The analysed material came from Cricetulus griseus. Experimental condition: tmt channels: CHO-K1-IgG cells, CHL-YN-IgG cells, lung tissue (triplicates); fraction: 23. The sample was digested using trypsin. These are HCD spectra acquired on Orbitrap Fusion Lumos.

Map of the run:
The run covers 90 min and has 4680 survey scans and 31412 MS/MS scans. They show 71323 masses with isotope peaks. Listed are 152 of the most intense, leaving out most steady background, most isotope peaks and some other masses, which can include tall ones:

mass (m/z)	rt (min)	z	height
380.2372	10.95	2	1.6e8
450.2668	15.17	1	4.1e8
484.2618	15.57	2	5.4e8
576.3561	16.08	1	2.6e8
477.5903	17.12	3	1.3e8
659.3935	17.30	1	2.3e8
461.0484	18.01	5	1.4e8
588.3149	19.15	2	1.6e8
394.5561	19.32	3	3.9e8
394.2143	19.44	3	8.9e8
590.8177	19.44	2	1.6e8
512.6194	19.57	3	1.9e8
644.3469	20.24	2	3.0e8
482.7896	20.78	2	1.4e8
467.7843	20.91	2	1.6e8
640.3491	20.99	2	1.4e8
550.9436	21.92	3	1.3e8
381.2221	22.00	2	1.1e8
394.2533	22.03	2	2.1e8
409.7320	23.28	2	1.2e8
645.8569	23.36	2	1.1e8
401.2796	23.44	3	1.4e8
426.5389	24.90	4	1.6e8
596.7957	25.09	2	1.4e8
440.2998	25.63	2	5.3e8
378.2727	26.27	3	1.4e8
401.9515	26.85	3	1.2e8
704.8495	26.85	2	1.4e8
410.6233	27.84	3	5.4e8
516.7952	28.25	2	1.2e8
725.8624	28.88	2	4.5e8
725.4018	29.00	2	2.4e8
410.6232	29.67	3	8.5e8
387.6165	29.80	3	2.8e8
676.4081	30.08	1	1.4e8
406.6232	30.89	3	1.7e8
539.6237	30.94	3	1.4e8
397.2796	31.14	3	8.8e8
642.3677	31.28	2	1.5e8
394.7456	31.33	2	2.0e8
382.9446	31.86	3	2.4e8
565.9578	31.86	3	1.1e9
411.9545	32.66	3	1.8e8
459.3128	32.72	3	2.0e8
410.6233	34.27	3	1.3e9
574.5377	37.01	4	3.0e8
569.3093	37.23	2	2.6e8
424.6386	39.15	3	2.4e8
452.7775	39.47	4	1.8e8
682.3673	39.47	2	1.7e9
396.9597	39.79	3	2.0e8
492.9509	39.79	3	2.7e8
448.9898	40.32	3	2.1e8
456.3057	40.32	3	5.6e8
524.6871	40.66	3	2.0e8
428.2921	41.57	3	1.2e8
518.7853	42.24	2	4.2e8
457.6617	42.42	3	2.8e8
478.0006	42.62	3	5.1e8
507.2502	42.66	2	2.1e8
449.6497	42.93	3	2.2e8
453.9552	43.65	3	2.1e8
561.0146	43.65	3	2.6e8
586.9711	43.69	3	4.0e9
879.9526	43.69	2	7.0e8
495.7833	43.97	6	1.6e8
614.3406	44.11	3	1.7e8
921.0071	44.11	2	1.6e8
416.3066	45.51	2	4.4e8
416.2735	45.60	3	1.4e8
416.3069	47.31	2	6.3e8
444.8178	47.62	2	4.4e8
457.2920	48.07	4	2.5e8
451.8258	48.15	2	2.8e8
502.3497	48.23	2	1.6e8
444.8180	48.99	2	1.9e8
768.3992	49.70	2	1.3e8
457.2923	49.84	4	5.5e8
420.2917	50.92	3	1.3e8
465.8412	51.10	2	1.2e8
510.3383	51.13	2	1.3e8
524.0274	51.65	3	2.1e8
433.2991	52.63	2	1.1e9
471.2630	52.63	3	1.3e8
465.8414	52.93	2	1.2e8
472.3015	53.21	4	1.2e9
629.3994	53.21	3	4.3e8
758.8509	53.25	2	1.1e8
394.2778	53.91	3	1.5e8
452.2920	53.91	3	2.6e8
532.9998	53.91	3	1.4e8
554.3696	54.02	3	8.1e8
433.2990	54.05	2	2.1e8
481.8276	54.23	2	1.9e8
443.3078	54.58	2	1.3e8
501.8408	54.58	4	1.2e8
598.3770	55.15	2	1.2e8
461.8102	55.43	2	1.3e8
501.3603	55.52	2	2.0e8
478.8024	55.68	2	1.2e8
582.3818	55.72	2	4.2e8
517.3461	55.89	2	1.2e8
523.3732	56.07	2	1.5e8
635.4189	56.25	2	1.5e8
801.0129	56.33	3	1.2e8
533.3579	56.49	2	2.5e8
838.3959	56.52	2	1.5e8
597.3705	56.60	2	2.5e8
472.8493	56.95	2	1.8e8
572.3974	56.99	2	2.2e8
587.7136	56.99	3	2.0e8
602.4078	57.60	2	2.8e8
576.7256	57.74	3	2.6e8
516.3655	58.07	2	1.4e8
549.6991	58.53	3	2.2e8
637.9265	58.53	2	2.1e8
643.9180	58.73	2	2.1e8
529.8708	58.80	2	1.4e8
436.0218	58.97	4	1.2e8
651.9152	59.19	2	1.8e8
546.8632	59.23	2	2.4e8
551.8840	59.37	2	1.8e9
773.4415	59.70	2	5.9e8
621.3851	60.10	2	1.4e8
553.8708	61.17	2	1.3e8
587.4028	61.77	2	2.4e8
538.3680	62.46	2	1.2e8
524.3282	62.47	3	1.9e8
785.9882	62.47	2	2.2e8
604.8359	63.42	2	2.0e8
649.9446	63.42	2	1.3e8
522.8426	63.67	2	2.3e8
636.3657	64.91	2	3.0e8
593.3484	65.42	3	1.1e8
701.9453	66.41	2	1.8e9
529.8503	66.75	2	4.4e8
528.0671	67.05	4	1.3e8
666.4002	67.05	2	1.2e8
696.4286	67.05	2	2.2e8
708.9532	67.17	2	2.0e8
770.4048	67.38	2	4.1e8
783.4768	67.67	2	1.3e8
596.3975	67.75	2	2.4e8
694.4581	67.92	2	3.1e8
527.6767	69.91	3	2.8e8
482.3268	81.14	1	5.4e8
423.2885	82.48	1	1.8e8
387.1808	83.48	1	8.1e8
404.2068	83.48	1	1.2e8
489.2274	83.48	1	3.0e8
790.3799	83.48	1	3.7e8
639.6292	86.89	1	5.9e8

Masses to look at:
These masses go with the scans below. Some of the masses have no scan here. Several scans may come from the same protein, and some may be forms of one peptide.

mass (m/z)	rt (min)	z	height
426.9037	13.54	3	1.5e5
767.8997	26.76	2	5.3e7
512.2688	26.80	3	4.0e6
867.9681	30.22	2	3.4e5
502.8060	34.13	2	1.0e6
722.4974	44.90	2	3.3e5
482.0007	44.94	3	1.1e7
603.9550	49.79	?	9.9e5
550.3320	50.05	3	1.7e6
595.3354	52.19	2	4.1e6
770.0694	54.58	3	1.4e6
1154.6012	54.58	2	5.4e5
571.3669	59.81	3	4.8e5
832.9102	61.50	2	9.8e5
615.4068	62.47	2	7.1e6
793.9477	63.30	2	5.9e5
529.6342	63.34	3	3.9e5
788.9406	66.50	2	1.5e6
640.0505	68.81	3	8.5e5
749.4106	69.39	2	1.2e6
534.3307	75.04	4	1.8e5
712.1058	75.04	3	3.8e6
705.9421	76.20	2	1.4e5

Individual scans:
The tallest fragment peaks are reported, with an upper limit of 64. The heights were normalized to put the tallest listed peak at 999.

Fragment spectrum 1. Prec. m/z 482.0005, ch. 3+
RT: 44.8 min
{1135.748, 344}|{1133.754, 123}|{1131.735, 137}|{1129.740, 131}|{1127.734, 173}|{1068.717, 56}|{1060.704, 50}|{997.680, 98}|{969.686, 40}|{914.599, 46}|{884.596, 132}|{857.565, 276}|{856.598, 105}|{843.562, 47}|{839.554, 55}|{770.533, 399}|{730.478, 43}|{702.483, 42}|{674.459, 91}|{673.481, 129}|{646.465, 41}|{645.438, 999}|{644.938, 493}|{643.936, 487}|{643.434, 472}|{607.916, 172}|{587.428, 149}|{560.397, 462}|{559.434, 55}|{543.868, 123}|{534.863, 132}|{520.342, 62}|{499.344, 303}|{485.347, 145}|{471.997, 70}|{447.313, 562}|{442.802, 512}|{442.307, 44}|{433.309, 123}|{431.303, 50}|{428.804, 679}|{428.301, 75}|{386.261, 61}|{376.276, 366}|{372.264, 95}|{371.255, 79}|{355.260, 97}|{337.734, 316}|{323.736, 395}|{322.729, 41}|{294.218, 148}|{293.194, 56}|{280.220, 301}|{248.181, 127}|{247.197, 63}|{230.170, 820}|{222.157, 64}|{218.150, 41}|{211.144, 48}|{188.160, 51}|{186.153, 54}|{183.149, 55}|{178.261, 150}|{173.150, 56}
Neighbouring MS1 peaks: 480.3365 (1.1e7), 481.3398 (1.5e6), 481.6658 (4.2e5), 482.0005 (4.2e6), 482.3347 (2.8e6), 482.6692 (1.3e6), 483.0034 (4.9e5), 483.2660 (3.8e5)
Interpreted peaks: 376.276 -> y1, 447.313 -> y2, 560.397 -> y3, 673.481 -> y4, 770.533 -> y5, 857.565 -> y6, 587.428 -> b1, 294.218 -> b1++, 674.459 -> b2, 337.734 -> b2++, 386.261 -> b3++, 884.596 -> b4, 442.802 -> b4++, 997.680 -> b5, 499.344 -> b5++, 1068.717 -> b6, 534.863 -> b6++, 839.554 -> y6-H2O, 559.434 -> a1, 646.465 -> a2, 856.598 -> a4, 969.686 -> a5, 230.170 -> cleaved tag
Ranked matches:
1. (tmt)-K(tmt)SPLLAK(tmt) 0.99
From: tRNA (cytosine(34)-C(5))-methyltransferase (Nsun2, A0A9J7FFD8)

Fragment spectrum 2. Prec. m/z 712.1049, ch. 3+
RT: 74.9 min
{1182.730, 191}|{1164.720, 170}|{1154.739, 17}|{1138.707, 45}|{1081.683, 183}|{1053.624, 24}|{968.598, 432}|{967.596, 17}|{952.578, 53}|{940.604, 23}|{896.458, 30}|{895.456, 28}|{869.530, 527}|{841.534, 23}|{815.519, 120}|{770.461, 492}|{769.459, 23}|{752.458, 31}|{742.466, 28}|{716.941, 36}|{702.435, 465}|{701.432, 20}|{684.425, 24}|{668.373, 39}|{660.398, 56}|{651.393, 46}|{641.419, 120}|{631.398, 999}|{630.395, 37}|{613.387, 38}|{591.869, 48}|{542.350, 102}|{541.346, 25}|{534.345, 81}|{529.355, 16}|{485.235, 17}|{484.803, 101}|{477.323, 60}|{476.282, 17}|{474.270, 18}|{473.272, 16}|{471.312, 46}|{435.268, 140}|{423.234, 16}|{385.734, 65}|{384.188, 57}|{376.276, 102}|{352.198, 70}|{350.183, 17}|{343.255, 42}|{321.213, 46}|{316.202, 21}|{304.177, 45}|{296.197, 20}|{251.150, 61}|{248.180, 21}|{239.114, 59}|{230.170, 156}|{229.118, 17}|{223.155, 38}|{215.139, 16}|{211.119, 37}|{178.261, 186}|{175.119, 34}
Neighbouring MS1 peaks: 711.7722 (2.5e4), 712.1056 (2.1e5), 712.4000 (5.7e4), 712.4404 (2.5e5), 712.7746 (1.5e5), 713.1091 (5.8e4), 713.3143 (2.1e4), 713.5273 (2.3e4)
Interpreted peaks: 376.276 -> y1, 477.323 -> y2, 534.345 -> y3, 631.398 -> y4, 316.202 -> y4++, 702.435 -> y5, 815.519 -> y6, 952.578 -> y7, 1053.624 -> y8, 343.255 -> b1, 471.312 -> b2, 542.350 -> b3, 641.419 -> b4, 770.461 -> b5, 869.530 -> b6, 968.598 -> b7, 1081.683 -> b8, 1182.730 -> b9, 660.398 -> b10++, 716.941 -> b11++, 752.458 -> b12++, 613.387 -> y4-H2O, 684.425 -> y5-H2O, 1164.720 -> b9-H2O, 651.393 -> b10-H2O++, 742.466 -> a5, 841.534 -> a6, 940.604 -> a7, 1154.739 -> a9, 211.119 -> int TH-CO, 215.139 -> int IT, 223.155 -> int HL-CO, 229.118 -> int VE, 239.114 -> int TH, 251.150 -> int HL, 352.198 -> int ITH, 423.234 -> int THLA, 230.170 -> cleaved tag
Ranked matches:
1. (tmt)-LQAVEVVITHLAPGTK(tmt) 0.99
From: Calcium-regulated heat stable protein 1 (H671_7g18768, A0A061HW36)

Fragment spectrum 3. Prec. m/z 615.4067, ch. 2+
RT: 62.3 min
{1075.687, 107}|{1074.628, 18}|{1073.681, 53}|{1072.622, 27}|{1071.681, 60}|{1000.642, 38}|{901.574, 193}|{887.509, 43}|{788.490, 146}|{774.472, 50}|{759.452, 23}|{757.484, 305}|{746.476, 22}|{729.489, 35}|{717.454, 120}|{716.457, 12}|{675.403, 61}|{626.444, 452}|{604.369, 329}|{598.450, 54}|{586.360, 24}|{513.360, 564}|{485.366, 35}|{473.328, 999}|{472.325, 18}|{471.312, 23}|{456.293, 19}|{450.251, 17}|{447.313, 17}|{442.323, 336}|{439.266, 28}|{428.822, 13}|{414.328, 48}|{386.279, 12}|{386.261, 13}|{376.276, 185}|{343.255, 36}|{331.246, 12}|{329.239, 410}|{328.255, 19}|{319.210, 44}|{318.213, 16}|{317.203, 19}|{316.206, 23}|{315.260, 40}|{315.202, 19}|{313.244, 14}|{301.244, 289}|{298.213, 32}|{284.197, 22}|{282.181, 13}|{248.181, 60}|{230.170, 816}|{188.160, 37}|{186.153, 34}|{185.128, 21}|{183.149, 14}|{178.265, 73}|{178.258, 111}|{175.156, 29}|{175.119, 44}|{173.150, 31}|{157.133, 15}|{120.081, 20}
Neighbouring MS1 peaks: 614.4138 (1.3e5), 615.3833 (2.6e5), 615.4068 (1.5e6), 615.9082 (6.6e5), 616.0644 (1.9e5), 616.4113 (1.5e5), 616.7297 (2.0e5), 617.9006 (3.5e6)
Interpreted peaks: 376.276 -> y1, 473.328 -> y2, 604.369 -> y3, 717.454 -> y4, 788.490 -> y5, 901.574 -> y6, 329.239 -> b1, 442.323 -> b2, 513.360 -> b3, 626.444 -> b4, 757.484 -> b5, 586.360 -> y3-H2O, 301.244 -> a1, 414.328 -> a2, 485.366 -> a3, 598.450 -> a4, 729.489 -> a5, 157.133 -> int LA-CO, 185.128 -> int LA, 298.213 -> int LAI, 230.170 -> cleaved tag
Ranked matches:
1. (tmt)-VLAIMPK(tmt) 0.99
From: Armadillo repeat containing 10 (Armc10, A0A8C2MY30)

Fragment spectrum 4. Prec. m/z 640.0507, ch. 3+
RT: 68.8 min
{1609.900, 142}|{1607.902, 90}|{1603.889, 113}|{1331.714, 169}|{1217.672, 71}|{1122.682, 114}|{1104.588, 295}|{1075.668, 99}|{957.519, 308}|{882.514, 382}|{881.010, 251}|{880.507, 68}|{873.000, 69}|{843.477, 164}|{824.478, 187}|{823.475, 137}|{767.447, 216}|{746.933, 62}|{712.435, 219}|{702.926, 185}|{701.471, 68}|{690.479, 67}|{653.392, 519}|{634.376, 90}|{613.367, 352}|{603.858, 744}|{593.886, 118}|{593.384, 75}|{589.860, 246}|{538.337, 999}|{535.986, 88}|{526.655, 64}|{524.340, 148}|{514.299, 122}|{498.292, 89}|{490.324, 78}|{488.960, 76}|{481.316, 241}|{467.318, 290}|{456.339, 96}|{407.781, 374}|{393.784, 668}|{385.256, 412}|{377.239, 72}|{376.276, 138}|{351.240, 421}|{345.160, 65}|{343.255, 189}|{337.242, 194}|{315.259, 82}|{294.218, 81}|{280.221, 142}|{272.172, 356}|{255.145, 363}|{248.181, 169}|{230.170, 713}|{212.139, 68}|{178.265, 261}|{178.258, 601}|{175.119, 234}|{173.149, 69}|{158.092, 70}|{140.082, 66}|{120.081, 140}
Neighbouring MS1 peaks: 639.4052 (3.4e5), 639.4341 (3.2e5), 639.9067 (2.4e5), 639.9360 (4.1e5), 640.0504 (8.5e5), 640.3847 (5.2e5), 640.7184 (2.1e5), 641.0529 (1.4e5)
Interpreted peaks: 175.119 -> y1, 272.172 -> y2, 385.256 -> y3, 514.299 -> y4, 613.367 -> y5, 712.435 -> y6, 843.477 -> y7, 957.519 -> y8, 1104.588 -> y9, 1217.672 -> y10, 1331.714 -> y11, 294.218 -> b1++, 701.471 -> b2, 351.240 -> b2++, 407.781 -> b3++, 481.316 -> b4++, 1075.668 -> b5, 538.337 -> b5++, 603.858 -> b6++, 653.392 -> b7++, 702.926 -> b8++, 767.447 -> b9++, 158.092 -> y1-NH3, 255.145 -> y2-NH3, 634.376 -> precursor-NH3+++, 345.160 -> int NMV, 120.081 -> imm(F), 230.170 -> cleaved tag
Ranked matches:
1. (tmt)-K(tmt)NLFNMVVEIPR 0.99
From: inorganic diphosphatase (LOC100756805, A0A8C2M1F1)

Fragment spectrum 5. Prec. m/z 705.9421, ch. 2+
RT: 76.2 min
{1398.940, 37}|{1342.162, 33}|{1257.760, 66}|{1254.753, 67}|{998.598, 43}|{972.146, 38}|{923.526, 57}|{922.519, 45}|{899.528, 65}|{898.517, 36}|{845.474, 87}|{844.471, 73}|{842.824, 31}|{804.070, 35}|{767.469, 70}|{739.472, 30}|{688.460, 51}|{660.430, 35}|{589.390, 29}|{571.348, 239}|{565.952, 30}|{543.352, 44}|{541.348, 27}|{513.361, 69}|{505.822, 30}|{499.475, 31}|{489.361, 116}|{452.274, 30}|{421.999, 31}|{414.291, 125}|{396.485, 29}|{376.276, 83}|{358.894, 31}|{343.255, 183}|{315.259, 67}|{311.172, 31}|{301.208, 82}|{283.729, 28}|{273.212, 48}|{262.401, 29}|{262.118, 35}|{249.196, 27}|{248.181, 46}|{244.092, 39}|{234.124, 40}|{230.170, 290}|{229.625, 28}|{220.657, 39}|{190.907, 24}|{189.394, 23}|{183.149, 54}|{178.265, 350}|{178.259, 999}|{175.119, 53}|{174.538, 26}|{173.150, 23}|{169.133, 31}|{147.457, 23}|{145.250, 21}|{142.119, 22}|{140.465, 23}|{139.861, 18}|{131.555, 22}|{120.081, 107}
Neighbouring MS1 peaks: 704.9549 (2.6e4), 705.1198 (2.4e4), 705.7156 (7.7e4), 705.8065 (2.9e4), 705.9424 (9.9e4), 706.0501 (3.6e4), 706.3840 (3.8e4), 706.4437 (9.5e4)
Interpreted peaks: 376.276 -> y1, 489.361 -> y2, 898.517 -> y5, 301.208 -> b1, 414.291 -> b2, 513.361 -> b3, 660.430 -> b4, 922.519 -> b6, 273.212 -> a1, 120.081 -> imm(F), 230.170 -> cleaved tag
Ranked matches:
1. (tmt)-ALVFFDLK(tmt) 0.95
From: Protein PML (A0A8C2LMX5)

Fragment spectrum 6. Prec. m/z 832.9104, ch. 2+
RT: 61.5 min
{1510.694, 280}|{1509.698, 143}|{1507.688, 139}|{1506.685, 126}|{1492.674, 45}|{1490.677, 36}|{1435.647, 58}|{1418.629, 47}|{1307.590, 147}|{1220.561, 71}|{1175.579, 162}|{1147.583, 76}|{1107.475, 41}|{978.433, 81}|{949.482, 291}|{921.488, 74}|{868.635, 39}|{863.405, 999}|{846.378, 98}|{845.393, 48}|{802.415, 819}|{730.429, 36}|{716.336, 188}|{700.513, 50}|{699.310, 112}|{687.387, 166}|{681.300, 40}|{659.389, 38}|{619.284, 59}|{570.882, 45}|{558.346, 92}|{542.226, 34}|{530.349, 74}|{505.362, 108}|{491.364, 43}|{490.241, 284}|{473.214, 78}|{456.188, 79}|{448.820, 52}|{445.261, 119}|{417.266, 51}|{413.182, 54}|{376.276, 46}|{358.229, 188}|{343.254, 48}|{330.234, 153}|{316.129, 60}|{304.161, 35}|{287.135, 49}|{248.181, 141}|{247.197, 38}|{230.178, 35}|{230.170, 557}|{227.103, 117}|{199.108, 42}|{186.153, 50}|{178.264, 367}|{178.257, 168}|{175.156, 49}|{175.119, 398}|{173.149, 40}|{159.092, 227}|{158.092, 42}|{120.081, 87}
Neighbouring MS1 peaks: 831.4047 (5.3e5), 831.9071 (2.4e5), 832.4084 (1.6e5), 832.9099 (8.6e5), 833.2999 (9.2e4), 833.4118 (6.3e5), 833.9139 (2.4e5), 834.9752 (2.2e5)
Interpreted peaks: 175.119 -> y1, 304.161 -> y2, 490.241 -> y3, 619.284 -> y4, 716.336 -> y5, 863.405 -> y6, 978.433 -> y7, 1107.475 -> y8, 1220.561 -> y9, 1307.590 -> y10, 358.229 -> b1, 445.261 -> b2, 558.346 -> b3, 687.387 -> b4, 802.415 -> b5, 949.482 -> b6, 1175.579 -> b8, 158.092 -> y1-NH3, 287.135 -> y2-NH3, 473.214 -> y3-NH3, 699.310 -> y5-NH3, 845.393 -> y6-H2O, 846.378 -> y6-NH3, 330.234 -> a1, 417.266 -> a2, 530.349 -> a3, 659.389 -> a4, 921.488 -> a6, 1147.583 -> a8, 199.108 -> int PE-CO, 227.103 -> int PE, 316.129 -> int EW, 413.182 -> int PEW, 542.226 -> int PEWE, 120.081 -> imm(F), 159.092 -> imm(W), 230.170 -> cleaved tag
Ranked matches:
1. (tmt)-QSLEDFPEWER 0.99
From: poly(ADP-ribose) glycohydrolase (Parg, A0A8C2LNT7)

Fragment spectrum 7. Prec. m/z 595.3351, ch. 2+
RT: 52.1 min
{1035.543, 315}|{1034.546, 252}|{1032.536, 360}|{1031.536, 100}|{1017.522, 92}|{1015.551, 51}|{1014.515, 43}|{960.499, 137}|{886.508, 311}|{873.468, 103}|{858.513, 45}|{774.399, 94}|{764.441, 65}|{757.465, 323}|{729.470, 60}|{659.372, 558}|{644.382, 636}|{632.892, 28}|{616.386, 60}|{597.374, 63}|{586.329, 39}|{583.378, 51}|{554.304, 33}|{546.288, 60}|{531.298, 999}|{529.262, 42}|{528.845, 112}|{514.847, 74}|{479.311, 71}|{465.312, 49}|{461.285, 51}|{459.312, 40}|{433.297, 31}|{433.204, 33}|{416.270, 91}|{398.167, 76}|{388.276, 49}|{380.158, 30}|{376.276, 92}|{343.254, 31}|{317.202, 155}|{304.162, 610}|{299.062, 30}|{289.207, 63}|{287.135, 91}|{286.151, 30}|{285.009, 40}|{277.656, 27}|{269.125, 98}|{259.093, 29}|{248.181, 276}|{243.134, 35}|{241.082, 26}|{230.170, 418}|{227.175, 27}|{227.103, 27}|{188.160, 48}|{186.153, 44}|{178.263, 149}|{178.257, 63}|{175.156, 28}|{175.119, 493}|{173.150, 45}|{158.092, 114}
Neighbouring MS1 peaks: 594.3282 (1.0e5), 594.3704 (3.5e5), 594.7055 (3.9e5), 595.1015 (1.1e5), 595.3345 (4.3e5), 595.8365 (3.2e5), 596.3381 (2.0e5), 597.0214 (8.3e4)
Interpreted peaks: 175.119 -> y1, 304.162 -> y2, 433.204 -> y3, 546.288 -> y4, 659.372 -> y5, 774.399 -> y6, 873.468 -> y7, 317.202 -> b1, 416.270 -> b2, 531.298 -> b3, 644.382 -> b4, 757.465 -> b5, 886.508 -> b6, 1015.551 -> b7, 158.092 -> y1-NH3, 286.151 -> y2-H2O, 287.135 -> y2-NH3, 529.262 -> y4-NH3, 289.207 -> a1, 388.276 -> a2, 616.386 -> a4, 729.470 -> a5, 858.513 -> a6, 586.329 -> precursor-H2O++, 227.175 -> int IL, 241.082 -> int EE-H2O, 243.134 -> int LE, 259.093 -> int EE, 230.170 -> cleaved tag
Ranked matches:
1. (tmt)-SVDILEER 0.99
From: Isoamyl acetate-hydrolyzing esterase 1 homolog (I79_023269, G3IHH9)

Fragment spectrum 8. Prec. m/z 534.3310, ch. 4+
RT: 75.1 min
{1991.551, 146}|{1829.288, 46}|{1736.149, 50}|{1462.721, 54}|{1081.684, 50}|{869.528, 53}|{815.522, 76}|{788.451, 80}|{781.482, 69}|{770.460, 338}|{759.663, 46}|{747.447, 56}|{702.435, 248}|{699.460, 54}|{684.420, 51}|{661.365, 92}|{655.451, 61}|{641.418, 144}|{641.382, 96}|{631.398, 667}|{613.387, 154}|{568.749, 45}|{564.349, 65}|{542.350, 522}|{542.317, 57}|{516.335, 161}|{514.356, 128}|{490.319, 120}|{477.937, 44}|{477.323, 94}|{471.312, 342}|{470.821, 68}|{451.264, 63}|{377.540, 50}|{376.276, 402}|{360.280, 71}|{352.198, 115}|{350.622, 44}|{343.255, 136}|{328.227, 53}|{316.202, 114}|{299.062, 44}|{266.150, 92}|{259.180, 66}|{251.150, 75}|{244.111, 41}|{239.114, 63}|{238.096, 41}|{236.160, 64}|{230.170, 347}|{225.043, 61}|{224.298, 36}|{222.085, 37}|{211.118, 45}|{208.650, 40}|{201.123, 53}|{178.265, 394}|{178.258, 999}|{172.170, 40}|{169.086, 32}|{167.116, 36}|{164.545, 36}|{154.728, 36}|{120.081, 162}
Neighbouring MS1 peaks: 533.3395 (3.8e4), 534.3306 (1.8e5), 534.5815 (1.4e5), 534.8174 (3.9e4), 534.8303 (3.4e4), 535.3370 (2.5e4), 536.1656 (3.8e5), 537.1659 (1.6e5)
Same neutral mass as scan 2, at another charge and at about the same time. The peaks in common include scan 2's b6, b8, y1, y2, y4, y4++, y5 and y6.
Interpreted peaks: 376.276 -> y1, 477.323 -> y2, 631.398 -> y4, 316.202 -> y4++, 702.435 -> y5, 815.522 -> y6, 747.447 -> y12++, 343.255 -> b1, 471.312 -> b2, 542.350 -> b3, 641.418 -> b4, 770.460 -> b5, 869.528 -> b6, 1081.684 -> b8, 516.335 -> y3-H2O, 613.387 -> y4-H2O, 684.420 -> y5-H2O, 514.356 -> a3, 211.118 -> int TH-CO, 239.114 -> int TH, 251.150 -> int HL, 352.198 -> int ITH, 451.264 -> int VITH, 230.170 -> cleaved tag
Ranked matches:
1. (tmt)-LQAVEVVITHLAPGTK(tmt) 0.99
From: Calcium-regulated heat stable protein 1 (H671_7g18768, A0A061HW36)

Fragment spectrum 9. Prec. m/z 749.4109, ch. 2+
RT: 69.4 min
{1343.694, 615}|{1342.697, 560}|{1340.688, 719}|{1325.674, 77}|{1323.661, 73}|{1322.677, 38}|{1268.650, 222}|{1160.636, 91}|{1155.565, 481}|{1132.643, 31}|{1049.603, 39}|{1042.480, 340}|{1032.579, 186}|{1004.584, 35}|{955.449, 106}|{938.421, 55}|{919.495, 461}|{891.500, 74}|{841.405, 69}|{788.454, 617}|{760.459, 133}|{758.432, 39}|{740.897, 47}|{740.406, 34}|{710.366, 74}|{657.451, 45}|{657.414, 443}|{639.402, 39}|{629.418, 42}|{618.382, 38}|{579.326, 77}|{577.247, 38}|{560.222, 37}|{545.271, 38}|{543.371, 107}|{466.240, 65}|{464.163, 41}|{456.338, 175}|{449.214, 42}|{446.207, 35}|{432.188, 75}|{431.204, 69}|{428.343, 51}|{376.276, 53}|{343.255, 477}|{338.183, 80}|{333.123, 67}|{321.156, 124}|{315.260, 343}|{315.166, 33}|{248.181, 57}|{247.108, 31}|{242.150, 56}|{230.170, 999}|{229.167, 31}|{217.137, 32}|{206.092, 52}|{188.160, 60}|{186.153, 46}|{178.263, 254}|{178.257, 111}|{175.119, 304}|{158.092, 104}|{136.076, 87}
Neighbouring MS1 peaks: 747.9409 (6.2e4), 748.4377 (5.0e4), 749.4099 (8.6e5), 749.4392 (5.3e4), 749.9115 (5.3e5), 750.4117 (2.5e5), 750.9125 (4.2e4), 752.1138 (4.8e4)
Interpreted peaks: 175.119 -> y1, 338.183 -> y2, 466.240 -> y3, 579.326 -> y4, 710.366 -> y5, 841.405 -> y6, 955.449 -> y7, 1042.480 -> y8, 1155.565 -> y9, 343.255 -> b1, 456.338 -> b2, 543.371 -> b3, 657.414 -> b4, 788.454 -> b5, 919.495 -> b6, 1032.579 -> b7, 1160.636 -> b8, 158.092 -> y1-NH3, 321.156 -> y2-NH3, 449.214 -> y3-NH3, 938.421 -> y7-NH3, 639.402 -> b4-H2O, 315.260 -> a1, 428.343 -> a2, 629.418 -> a4, 760.459 -> a5, 891.500 -> a6, 1004.584 -> a7, 1132.643 -> a8, 740.406 -> precursor-H2O++, 740.897 -> precursor-NH3++, 242.150 -> int LQ, 315.166 -> int LSN, 333.123 -> int SNM, 446.207 -> int LSNM, 464.163 -> int SNMM, 136.076 -> imm(Y), 230.170 -> cleaved tag
Ranked matches:
1. (tmt)-LLSNMMLQYR 0.99
From: Proteasome subunit beta (Psmb8, A0A3L7ILB3)

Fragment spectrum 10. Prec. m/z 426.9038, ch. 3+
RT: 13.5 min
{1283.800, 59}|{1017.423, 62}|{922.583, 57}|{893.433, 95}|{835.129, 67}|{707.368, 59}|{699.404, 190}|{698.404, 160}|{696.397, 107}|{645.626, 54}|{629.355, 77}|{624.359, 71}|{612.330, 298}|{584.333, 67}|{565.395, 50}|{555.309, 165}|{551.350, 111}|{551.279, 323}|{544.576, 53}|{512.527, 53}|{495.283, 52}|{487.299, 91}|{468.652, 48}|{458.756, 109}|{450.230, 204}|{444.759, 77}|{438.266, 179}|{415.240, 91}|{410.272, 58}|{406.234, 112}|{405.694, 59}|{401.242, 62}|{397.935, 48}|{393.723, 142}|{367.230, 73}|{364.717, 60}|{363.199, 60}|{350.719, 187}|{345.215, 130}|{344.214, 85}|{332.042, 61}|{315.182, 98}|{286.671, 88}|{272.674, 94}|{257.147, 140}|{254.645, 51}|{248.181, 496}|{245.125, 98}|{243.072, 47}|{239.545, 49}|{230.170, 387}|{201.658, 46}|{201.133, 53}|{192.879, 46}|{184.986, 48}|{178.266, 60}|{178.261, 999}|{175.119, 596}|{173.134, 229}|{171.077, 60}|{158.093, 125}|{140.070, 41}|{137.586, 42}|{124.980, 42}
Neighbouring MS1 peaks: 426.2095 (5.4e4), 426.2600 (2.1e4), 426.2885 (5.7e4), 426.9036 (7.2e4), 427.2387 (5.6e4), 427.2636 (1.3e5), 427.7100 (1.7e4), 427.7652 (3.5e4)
Interpreted peaks: 175.119 -> y1, 363.199 -> y3, 450.230 -> y4, 551.279 -> y5, 707.368 -> y7, 893.433 -> y9, 286.671 -> b3++, 629.355 -> b4, 315.182 -> b4++, 364.717 -> b5++, 415.240 -> b6++, 458.756 -> b7++, 158.093 -> y1-NH3, 245.125 -> y2-NH3, 555.309 -> b3-NH3, 612.330 -> b4-NH3, 406.234 -> b6-H2O++, 230.170 -> cleaved tag
Ranked matches:
1. (tmt)-RGEGVTSTSR 0.99
From: Structure-specific endonuclease subunit EME1 (Eme1, A0A061I0Y7)

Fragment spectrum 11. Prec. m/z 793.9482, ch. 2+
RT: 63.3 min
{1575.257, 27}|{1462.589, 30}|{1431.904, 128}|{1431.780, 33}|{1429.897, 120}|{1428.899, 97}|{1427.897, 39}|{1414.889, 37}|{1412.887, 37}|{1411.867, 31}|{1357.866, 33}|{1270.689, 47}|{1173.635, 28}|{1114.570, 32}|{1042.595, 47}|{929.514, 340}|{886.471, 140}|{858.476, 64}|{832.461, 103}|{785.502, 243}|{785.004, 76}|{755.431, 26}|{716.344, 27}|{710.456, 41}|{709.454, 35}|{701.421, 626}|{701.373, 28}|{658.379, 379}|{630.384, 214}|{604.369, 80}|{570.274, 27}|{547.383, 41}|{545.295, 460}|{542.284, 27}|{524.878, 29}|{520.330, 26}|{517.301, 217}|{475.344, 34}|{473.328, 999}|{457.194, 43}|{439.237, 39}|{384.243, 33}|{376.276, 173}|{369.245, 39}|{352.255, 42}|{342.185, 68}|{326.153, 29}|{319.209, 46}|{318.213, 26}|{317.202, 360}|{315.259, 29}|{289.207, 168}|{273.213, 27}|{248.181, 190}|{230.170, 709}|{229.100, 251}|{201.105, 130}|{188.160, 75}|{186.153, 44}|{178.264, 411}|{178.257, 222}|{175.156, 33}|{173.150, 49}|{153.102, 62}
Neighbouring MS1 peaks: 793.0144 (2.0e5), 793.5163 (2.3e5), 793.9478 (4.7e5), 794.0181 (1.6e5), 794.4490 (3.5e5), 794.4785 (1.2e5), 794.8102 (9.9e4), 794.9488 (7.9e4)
Interpreted peaks: 376.276 -> y1, 473.328 -> y2, 604.369 -> y3, 701.421 -> y4, 832.461 -> y5, 929.514 -> y6, 1042.595 -> y7, 1173.635 -> y8, 1270.689 -> y9, 317.202 -> b1, 545.295 -> b3, 658.379 -> b4, 755.431 -> b5, 886.471 -> b6, 1114.570 -> b8, 289.207 -> a1, 517.301 -> a3, 630.384 -> a4, 858.476 -> a6, 201.105 -> int PM-CO, 229.100 -> int PM, 326.153 -> int PMP, 342.185 -> int PML, 439.237 -> int PMLP, 457.194 -> int PMPM, 570.274 -> int PMLPM, 230.170 -> cleaved tag
Ranked matches:
1. (tmt)-SPMLPMPMPK(tmt) 0.99
From: Carnitine O-acetyltransferase (Crat, G3IL47)

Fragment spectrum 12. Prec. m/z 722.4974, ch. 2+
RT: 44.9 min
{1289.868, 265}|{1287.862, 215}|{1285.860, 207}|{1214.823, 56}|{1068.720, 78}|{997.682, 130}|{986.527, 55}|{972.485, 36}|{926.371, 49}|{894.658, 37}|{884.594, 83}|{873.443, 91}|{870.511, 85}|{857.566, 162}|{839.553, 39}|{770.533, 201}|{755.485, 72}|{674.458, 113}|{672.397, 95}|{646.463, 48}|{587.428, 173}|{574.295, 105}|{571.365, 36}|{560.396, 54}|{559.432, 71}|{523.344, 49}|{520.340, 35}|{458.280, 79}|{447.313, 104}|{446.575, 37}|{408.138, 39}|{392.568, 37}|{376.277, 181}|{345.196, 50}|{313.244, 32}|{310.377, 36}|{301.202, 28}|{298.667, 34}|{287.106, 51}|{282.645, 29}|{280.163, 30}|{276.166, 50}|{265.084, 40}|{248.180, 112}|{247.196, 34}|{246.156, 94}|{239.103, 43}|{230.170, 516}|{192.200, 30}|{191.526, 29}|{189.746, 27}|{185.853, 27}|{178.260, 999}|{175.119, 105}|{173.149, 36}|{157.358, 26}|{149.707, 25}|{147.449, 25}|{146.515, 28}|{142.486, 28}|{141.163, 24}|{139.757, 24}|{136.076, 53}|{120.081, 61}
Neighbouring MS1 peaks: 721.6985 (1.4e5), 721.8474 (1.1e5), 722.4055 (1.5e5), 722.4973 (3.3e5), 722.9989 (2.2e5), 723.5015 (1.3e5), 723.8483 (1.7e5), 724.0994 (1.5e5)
Same neutral mass as scan 1, in a different charge state and at about the same time. The peaks in common include scan 1's b4, b5, b6, y1, y2, y3, y5 and y6.
Interpreted peaks: 376.277 -> y1, 447.313 -> y2, 560.396 -> y3, 770.533 -> y5, 857.566 -> y6, 587.428 -> b1, 674.458 -> b2, 884.594 -> b4, 997.682 -> b5, 1068.720 -> b6, 839.553 -> y6-H2O, 559.432 -> a1, 646.463 -> a2, 230.170 -> cleaved tag
Ranked matches:
1. (tmt)-K(tmt)SPLLAK(tmt) 0.95
From: tRNA (cytosine(34)-C(5))-methyltransferase (Nsun2, A0A9J7FFD8)

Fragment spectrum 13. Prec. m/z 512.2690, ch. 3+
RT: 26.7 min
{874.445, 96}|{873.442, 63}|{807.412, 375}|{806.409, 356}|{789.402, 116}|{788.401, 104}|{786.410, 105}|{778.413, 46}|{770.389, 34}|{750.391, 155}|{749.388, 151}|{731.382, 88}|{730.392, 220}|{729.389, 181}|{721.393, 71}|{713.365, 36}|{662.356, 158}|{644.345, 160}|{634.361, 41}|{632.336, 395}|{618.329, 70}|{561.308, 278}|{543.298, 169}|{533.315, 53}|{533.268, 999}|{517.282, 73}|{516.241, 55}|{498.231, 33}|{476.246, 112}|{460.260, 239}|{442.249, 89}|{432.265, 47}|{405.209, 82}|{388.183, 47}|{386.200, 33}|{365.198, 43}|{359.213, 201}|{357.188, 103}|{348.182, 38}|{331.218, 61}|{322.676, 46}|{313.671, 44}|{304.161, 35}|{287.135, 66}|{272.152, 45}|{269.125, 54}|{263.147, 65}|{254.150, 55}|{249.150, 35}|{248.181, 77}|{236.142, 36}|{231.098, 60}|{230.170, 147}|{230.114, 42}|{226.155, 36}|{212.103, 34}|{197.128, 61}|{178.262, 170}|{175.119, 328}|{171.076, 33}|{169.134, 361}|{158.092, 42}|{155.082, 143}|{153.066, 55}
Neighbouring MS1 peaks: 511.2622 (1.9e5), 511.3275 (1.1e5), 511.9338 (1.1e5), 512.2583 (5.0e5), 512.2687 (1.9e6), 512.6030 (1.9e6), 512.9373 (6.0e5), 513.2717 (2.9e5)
Interpreted peaks: 175.119 -> y1, 304.161 -> y2, 405.209 -> y3, 476.246 -> y4, 533.268 -> y5, 632.336 -> y6, 729.389 -> y7, 365.198 -> y7++, 786.410 -> y8, 873.442 -> y9, 359.213 -> b1, 460.260 -> b2, 561.308 -> b3, 662.356 -> b4, 749.388 -> b5, 806.409 -> b6, 158.092 -> y1-NH3, 287.135 -> y2-NH3, 388.183 -> y3-NH3, 230.114 -> y4-NH3++, 516.241 -> y5-NH3, 442.249 -> b2-H2O, 543.298 -> b3-H2O, 644.345 -> b4-H2O, 731.382 -> b5-H2O, 788.401 -> b6-H2O, 331.218 -> a1, 432.265 -> a2, 533.315 -> a3, 634.361 -> a4, 721.393 -> a5, 778.413 -> a6, 155.082 -> int GP, 169.134 -> int PV-CO, 197.128 -> int PV, 231.098 -> int TE, 254.150 -> int GPV, 230.170 -> cleaved tag
Ranked matches:
1. (tmt)-ETTTSGPVGATER 0.99
From: tRNA (cytosine(34)-C(5))-methyltransferase (Nsun2, A0A9J7FFD8)

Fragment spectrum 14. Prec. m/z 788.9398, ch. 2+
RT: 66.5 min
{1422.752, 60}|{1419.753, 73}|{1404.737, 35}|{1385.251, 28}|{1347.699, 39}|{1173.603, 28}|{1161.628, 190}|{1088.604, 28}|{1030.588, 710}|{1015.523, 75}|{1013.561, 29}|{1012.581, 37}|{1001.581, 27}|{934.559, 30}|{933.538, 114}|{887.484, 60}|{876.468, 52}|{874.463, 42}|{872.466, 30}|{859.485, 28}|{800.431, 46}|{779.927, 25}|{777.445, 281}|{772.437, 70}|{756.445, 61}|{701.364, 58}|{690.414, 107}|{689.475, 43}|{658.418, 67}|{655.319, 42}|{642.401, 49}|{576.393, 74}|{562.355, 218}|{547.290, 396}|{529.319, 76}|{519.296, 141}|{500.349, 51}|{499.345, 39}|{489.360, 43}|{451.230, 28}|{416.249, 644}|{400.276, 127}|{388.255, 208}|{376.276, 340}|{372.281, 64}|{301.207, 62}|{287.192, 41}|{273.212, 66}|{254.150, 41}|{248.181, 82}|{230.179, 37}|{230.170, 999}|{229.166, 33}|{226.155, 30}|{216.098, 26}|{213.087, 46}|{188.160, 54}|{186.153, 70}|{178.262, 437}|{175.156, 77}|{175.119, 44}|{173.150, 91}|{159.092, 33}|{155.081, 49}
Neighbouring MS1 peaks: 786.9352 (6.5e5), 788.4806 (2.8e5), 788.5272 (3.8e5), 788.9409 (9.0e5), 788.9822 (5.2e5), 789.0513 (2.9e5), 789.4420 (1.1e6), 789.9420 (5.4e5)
Interpreted peaks: 376.276 -> y1, 562.355 -> y2, 690.414 -> y3, 777.445 -> y4, 933.538 -> y6, 1030.588 -> y7, 1161.628 -> y8, 416.249 -> b1, 547.290 -> b2, 701.364 -> b4, 800.431 -> b5, 1015.523 -> b7, 859.485 -> y5-NH3, 1012.581 -> y7-H2O, 1013.561 -> y7-NH3, 388.255 -> a1, 519.296 -> a2, 772.437 -> a5, 779.927 -> precursor-H2O++, 155.081 -> int PG, 216.098 -> int SQ, 254.150 -> int PGV, 655.319 -> int PGVSQW, 159.092 -> imm(W), 230.170 -> cleaved tag
Ranked matches:
1. (tmt)-WMPGVSQWK(tmt) 0.99
From: tRNA (cytosine(34)-C(5))-methyltransferase (Nsun2, A0A9J7FFD8)
Another precursor seems to contribute: (tmt)-AVELNMISLK(tmt) (2+, m/z 788.48): 400.276 -> b2, 489.360 -> y2, 529.319 -> b3, 576.393 -> y3, 642.401 -> b4, 689.475 -> y4, 756.445 -> b5, 887.484 -> b6, 934.559 -> y6

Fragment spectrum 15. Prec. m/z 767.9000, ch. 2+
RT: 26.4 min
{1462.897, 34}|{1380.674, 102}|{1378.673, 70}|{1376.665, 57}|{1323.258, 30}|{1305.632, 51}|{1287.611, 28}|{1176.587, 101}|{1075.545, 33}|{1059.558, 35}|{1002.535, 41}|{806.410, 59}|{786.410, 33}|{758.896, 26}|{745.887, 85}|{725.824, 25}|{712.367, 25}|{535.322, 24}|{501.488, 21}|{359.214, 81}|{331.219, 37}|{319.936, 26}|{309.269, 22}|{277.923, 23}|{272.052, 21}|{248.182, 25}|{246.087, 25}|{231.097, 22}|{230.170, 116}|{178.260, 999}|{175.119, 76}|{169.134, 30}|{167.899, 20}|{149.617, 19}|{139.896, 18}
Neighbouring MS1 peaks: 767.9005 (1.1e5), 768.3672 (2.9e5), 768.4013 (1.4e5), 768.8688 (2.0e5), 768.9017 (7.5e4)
The same neutral mass as scan 13, at another charge and at about the same time. The peaks in common include scan 13's b1, b6, y1 and y8.
Interpreted peaks: 175.119 -> y1, 786.410 -> y8, 1075.545 -> y11, 1176.587 -> y12, 359.214 -> b1, 806.410 -> b6, 1002.535 -> b8, 1059.558 -> b9, 712.367 -> y7-NH3, 331.219 -> a1, 758.896 -> precursor-H2O++, 230.170 -> cleaved tag
Ranked matches:
1. (tmt)-ETTTSGPVGATER 0.99
From: tRNA (cytosine(34)-C(5))-methyltransferase (Nsun2, A0A9J7FFD8)

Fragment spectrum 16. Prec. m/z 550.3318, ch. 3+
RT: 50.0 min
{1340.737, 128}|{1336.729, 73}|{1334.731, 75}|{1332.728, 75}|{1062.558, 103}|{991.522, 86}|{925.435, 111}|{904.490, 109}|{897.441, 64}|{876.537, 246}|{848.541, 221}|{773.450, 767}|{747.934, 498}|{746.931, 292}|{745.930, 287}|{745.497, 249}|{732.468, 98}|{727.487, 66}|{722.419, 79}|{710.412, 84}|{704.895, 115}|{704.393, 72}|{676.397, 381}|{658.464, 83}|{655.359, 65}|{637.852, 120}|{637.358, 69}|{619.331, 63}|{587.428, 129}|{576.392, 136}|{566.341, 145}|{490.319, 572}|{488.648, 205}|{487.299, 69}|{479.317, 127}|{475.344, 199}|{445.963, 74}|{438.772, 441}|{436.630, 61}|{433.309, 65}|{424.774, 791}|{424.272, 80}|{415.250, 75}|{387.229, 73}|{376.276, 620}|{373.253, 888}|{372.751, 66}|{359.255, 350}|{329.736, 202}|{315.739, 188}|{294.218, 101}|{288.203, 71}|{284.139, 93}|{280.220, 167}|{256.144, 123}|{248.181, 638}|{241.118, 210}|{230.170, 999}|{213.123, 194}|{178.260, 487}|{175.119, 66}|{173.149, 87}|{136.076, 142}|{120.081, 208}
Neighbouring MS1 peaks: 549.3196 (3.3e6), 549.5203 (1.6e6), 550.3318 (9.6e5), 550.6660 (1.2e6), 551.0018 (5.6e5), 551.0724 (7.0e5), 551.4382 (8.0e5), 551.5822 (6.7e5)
Interpreted peaks: 376.276 -> y1, 490.319 -> y2, 676.397 -> y3, 773.450 -> y4, 387.229 -> y4++, 904.490 -> y5, 991.522 -> y6, 1062.558 -> y7, 587.428 -> b1, 294.218 -> b1++, 658.464 -> b2, 329.736 -> b2++, 745.497 -> b3, 373.253 -> b3++, 876.537 -> b4, 438.772 -> b4++, 487.299 -> b5++, 637.358 -> b7++, 727.487 -> b3-H2O, 848.541 -> a4, 256.144 -> int PW-CO, 284.139 -> int PW, 230.170 -> cleaved tag
Ranked matches:
1. (tmt)-K(tmt)ASMPWNK(tmt) 0.99
From: tRNA (cytosine(34)-C(5))-methyltransferase (Nsun2, A0A9J7FFD8)

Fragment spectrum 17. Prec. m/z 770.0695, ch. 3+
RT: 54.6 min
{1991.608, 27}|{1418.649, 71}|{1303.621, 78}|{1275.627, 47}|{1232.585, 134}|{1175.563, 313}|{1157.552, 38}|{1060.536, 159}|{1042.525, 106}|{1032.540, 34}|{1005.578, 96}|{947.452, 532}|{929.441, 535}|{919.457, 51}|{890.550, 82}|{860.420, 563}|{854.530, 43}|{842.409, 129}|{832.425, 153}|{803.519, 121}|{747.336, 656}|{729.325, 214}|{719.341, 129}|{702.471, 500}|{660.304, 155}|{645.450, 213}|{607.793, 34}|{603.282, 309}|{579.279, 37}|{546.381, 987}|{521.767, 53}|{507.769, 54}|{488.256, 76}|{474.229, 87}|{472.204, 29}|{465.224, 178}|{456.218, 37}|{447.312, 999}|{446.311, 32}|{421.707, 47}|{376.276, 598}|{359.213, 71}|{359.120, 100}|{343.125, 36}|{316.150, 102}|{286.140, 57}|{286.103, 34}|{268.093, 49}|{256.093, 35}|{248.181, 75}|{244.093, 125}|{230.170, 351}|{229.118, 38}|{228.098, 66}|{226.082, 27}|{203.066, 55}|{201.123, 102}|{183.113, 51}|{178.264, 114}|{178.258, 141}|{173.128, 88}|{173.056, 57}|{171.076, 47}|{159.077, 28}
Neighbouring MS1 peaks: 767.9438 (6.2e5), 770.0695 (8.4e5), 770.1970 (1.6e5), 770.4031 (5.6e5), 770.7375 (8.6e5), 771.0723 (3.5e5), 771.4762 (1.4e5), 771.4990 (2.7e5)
Interpreted peaks: 376.276 -> y1, 447.312 -> y2, 546.381 -> y3, 645.450 -> y4, 702.471 -> y5, 803.519 -> y6, 890.550 -> y7, 1005.578 -> y8, 359.213 -> b1, 488.256 -> b2, 603.282 -> b3, 660.304 -> b4, 747.336 -> b5, 860.420 -> b6, 947.452 -> b7, 1060.536 -> b8, 1175.563 -> b9, 1232.585 -> b10, 1303.621 -> b11, 1418.649 -> b12, 729.325 -> b5-H2O, 842.409 -> b6-H2O, 929.441 -> b7-H2O, 1042.525 -> b8-H2O, 1157.552 -> b9-H2O, 719.341 -> a5, 832.425 -> a6, 919.457 -> a7, 1032.540 -> a8, 1275.627 -> a11, 159.077 -> int TG, 173.056 -> int DG, 173.128 -> int SL-CO, 183.113 -> int SL-H2O, 201.123 -> int SL, 203.066 -> int DS, 229.118 -> int LD, 244.093 -> int DGA, 286.140 -> int LDG, 316.150 -> int SLD, 359.120 -> int DGAD, 230.170 -> cleaved tag
Ranked matches:
1. (tmt)-EEDGSLSLDGADSTGVVAK(tmt) 0.99
From: Transcription intermediary factor 1-beta (Trim28, A0A9J7GN51)

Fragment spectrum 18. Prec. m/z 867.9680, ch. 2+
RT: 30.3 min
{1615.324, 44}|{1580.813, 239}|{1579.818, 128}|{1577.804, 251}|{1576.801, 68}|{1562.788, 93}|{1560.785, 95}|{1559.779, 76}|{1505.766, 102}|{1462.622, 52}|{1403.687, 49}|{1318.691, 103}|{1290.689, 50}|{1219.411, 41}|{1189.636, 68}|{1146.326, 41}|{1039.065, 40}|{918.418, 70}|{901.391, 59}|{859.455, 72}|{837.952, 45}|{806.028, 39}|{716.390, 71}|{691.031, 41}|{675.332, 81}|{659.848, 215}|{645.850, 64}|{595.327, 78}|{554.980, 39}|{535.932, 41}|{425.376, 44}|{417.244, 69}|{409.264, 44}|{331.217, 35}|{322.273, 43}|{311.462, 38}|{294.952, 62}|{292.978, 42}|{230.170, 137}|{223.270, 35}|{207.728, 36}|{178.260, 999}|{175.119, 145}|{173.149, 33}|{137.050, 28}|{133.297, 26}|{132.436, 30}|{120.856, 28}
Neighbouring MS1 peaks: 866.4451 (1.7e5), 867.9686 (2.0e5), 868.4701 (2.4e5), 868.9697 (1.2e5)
Interpreted peaks: 175.119 -> y1, 417.244 -> y3, 675.332 -> y5, 918.418 -> y7, 331.217 -> b1, 1189.636 -> b6, 595.327 -> b6++, 1318.691 -> b7, 659.848 -> b7++, 716.390 -> b8++, 901.391 -> y7-NH3, 1290.689 -> a7, 859.455 -> precursor-NH3++, 230.170 -> cleaved tag
Ranked matches:
1. (tmt)-TK(tmt)ENEEELER 0.99
From: Phosphatidylinositol 4-kinase alpha (Pi4ka, A0A8C2LZB0)

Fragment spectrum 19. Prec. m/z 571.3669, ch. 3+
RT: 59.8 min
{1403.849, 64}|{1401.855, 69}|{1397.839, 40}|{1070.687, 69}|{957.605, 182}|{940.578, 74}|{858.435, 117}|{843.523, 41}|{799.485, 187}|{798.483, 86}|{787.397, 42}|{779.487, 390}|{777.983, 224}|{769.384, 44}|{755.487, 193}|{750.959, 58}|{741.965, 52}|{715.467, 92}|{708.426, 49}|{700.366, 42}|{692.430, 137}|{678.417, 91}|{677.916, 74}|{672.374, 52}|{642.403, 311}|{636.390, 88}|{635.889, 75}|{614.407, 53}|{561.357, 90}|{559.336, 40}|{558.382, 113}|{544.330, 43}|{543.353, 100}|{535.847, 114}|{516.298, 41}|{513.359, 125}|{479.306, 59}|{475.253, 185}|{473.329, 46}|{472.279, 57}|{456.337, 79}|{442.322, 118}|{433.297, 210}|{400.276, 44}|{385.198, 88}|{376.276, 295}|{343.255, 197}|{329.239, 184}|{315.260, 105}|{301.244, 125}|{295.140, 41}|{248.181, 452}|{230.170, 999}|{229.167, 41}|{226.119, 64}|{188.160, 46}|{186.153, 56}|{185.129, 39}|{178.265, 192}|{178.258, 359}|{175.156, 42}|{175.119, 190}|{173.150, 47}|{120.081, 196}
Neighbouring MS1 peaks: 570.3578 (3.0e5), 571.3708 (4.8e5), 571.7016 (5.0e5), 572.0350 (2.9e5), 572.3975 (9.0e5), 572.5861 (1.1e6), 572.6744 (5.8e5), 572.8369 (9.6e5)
Interpreted peaks: 376.276 -> y1, 957.605 -> y6, 479.306 -> y6++, 1070.687 -> y7, 535.847 -> y7++, 635.889 -> y9++, 692.430 -> y10++, 329.239 -> b1, 442.322 -> b2, 513.359 -> b3, 642.403 -> b4, 755.487 -> b5, 715.467 -> y4-NH3, 843.523 -> y5-NH3, 940.578 -> y6-NH3, 301.244 -> a1, 614.407 -> a4, 230.170 -> cleaved tag, 636.390 -> y9++ isotope
Ranked matches:
1. (tmt)-VLAELPQSLRK(tmt) 0.99
From: Ras-related protein Rab-34 (Rab34, G3IGH9)

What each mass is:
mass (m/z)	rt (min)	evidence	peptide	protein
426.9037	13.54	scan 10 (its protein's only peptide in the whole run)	(tmt)-RGEGVTSTSR	Eme1 (rests on one peptide)
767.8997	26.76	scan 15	(tmt)-ETTTSGPVGATER	Nsun2
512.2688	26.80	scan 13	(tmt)-ETTTSGPVGATER	Nsun2
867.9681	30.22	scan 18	(tmt)-TK(tmt)ENEEELER	Pi4ka
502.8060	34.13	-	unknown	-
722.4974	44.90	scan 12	(tmt)-K(tmt)SPLLAK(tmt)	Nsun2
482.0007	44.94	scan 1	(tmt)-K(tmt)SPLLAK(tmt)	Nsun2
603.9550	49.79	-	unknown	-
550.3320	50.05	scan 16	(tmt)-K(tmt)ASMPWNK(tmt)	Nsun2
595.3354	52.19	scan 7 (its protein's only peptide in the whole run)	(tmt)-SVDILEER	Isoamyl acetate-hydrolyzing esterase 1 homolog (G3IHH9) (rests on one peptide)
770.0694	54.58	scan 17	(tmt)-EEDGSLSLDGADSTGVVAK(tmt)	Trim28
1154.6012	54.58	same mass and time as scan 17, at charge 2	(tmt)-EEDGSLSLDGADSTGVVAK(tmt)	Trim28
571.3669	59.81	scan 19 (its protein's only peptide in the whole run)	(tmt)-VLAELPQSLRK(tmt)	Rab34 (rests on one peptide)
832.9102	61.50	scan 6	(tmt)-QSLEDFPEWER	Parg
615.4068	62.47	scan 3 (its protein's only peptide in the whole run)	(tmt)-VLAIMPK(tmt)	Armc10 (rests on one peptide)
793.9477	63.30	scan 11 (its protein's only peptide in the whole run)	(tmt)-SPMLPMPMPK(tmt)	Crat (rests on one peptide)
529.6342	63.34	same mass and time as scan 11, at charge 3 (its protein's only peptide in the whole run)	(tmt)-SPMLPMPMPK(tmt)	Crat (rests on one peptide)
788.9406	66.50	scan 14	(tmt)-WMPGVSQWK(tmt)	Nsun2
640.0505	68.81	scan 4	(tmt)-K(tmt)NLFNMVVEIPR	inorganic diphosphatase (A0A8C2M1F1)
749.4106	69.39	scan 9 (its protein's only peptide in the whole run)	(tmt)-LLSNMMLQYR	Psmb8 (rests on one peptide)
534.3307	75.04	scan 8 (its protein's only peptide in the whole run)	(tmt)-LQAVEVVITHLAPGTK(tmt)	Calcium-regulated heat stable protein 1 (A0A061HW36) (rests on one peptide)
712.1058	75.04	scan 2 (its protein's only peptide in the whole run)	(tmt)-LQAVEVVITHLAPGTK(tmt)	Calcium-regulated heat stable protein 1 (A0A061HW36) (rests on one peptide)
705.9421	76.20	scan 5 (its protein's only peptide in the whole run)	(tmt)-ALVFFDLK(tmt)	Protein PML (A0A8C2LMX5) (rests on one peptide)

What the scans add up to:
- Scans 1, 12, 13, 14, 15 and 16: 4 peptides of tRNA (cytosine(34)-C(5))-methyltransferase (Nsun2, A0A9J7FFD8). These scans cover residues 136-142, 355-363, 428-435 and 449-461 of its 754 residues.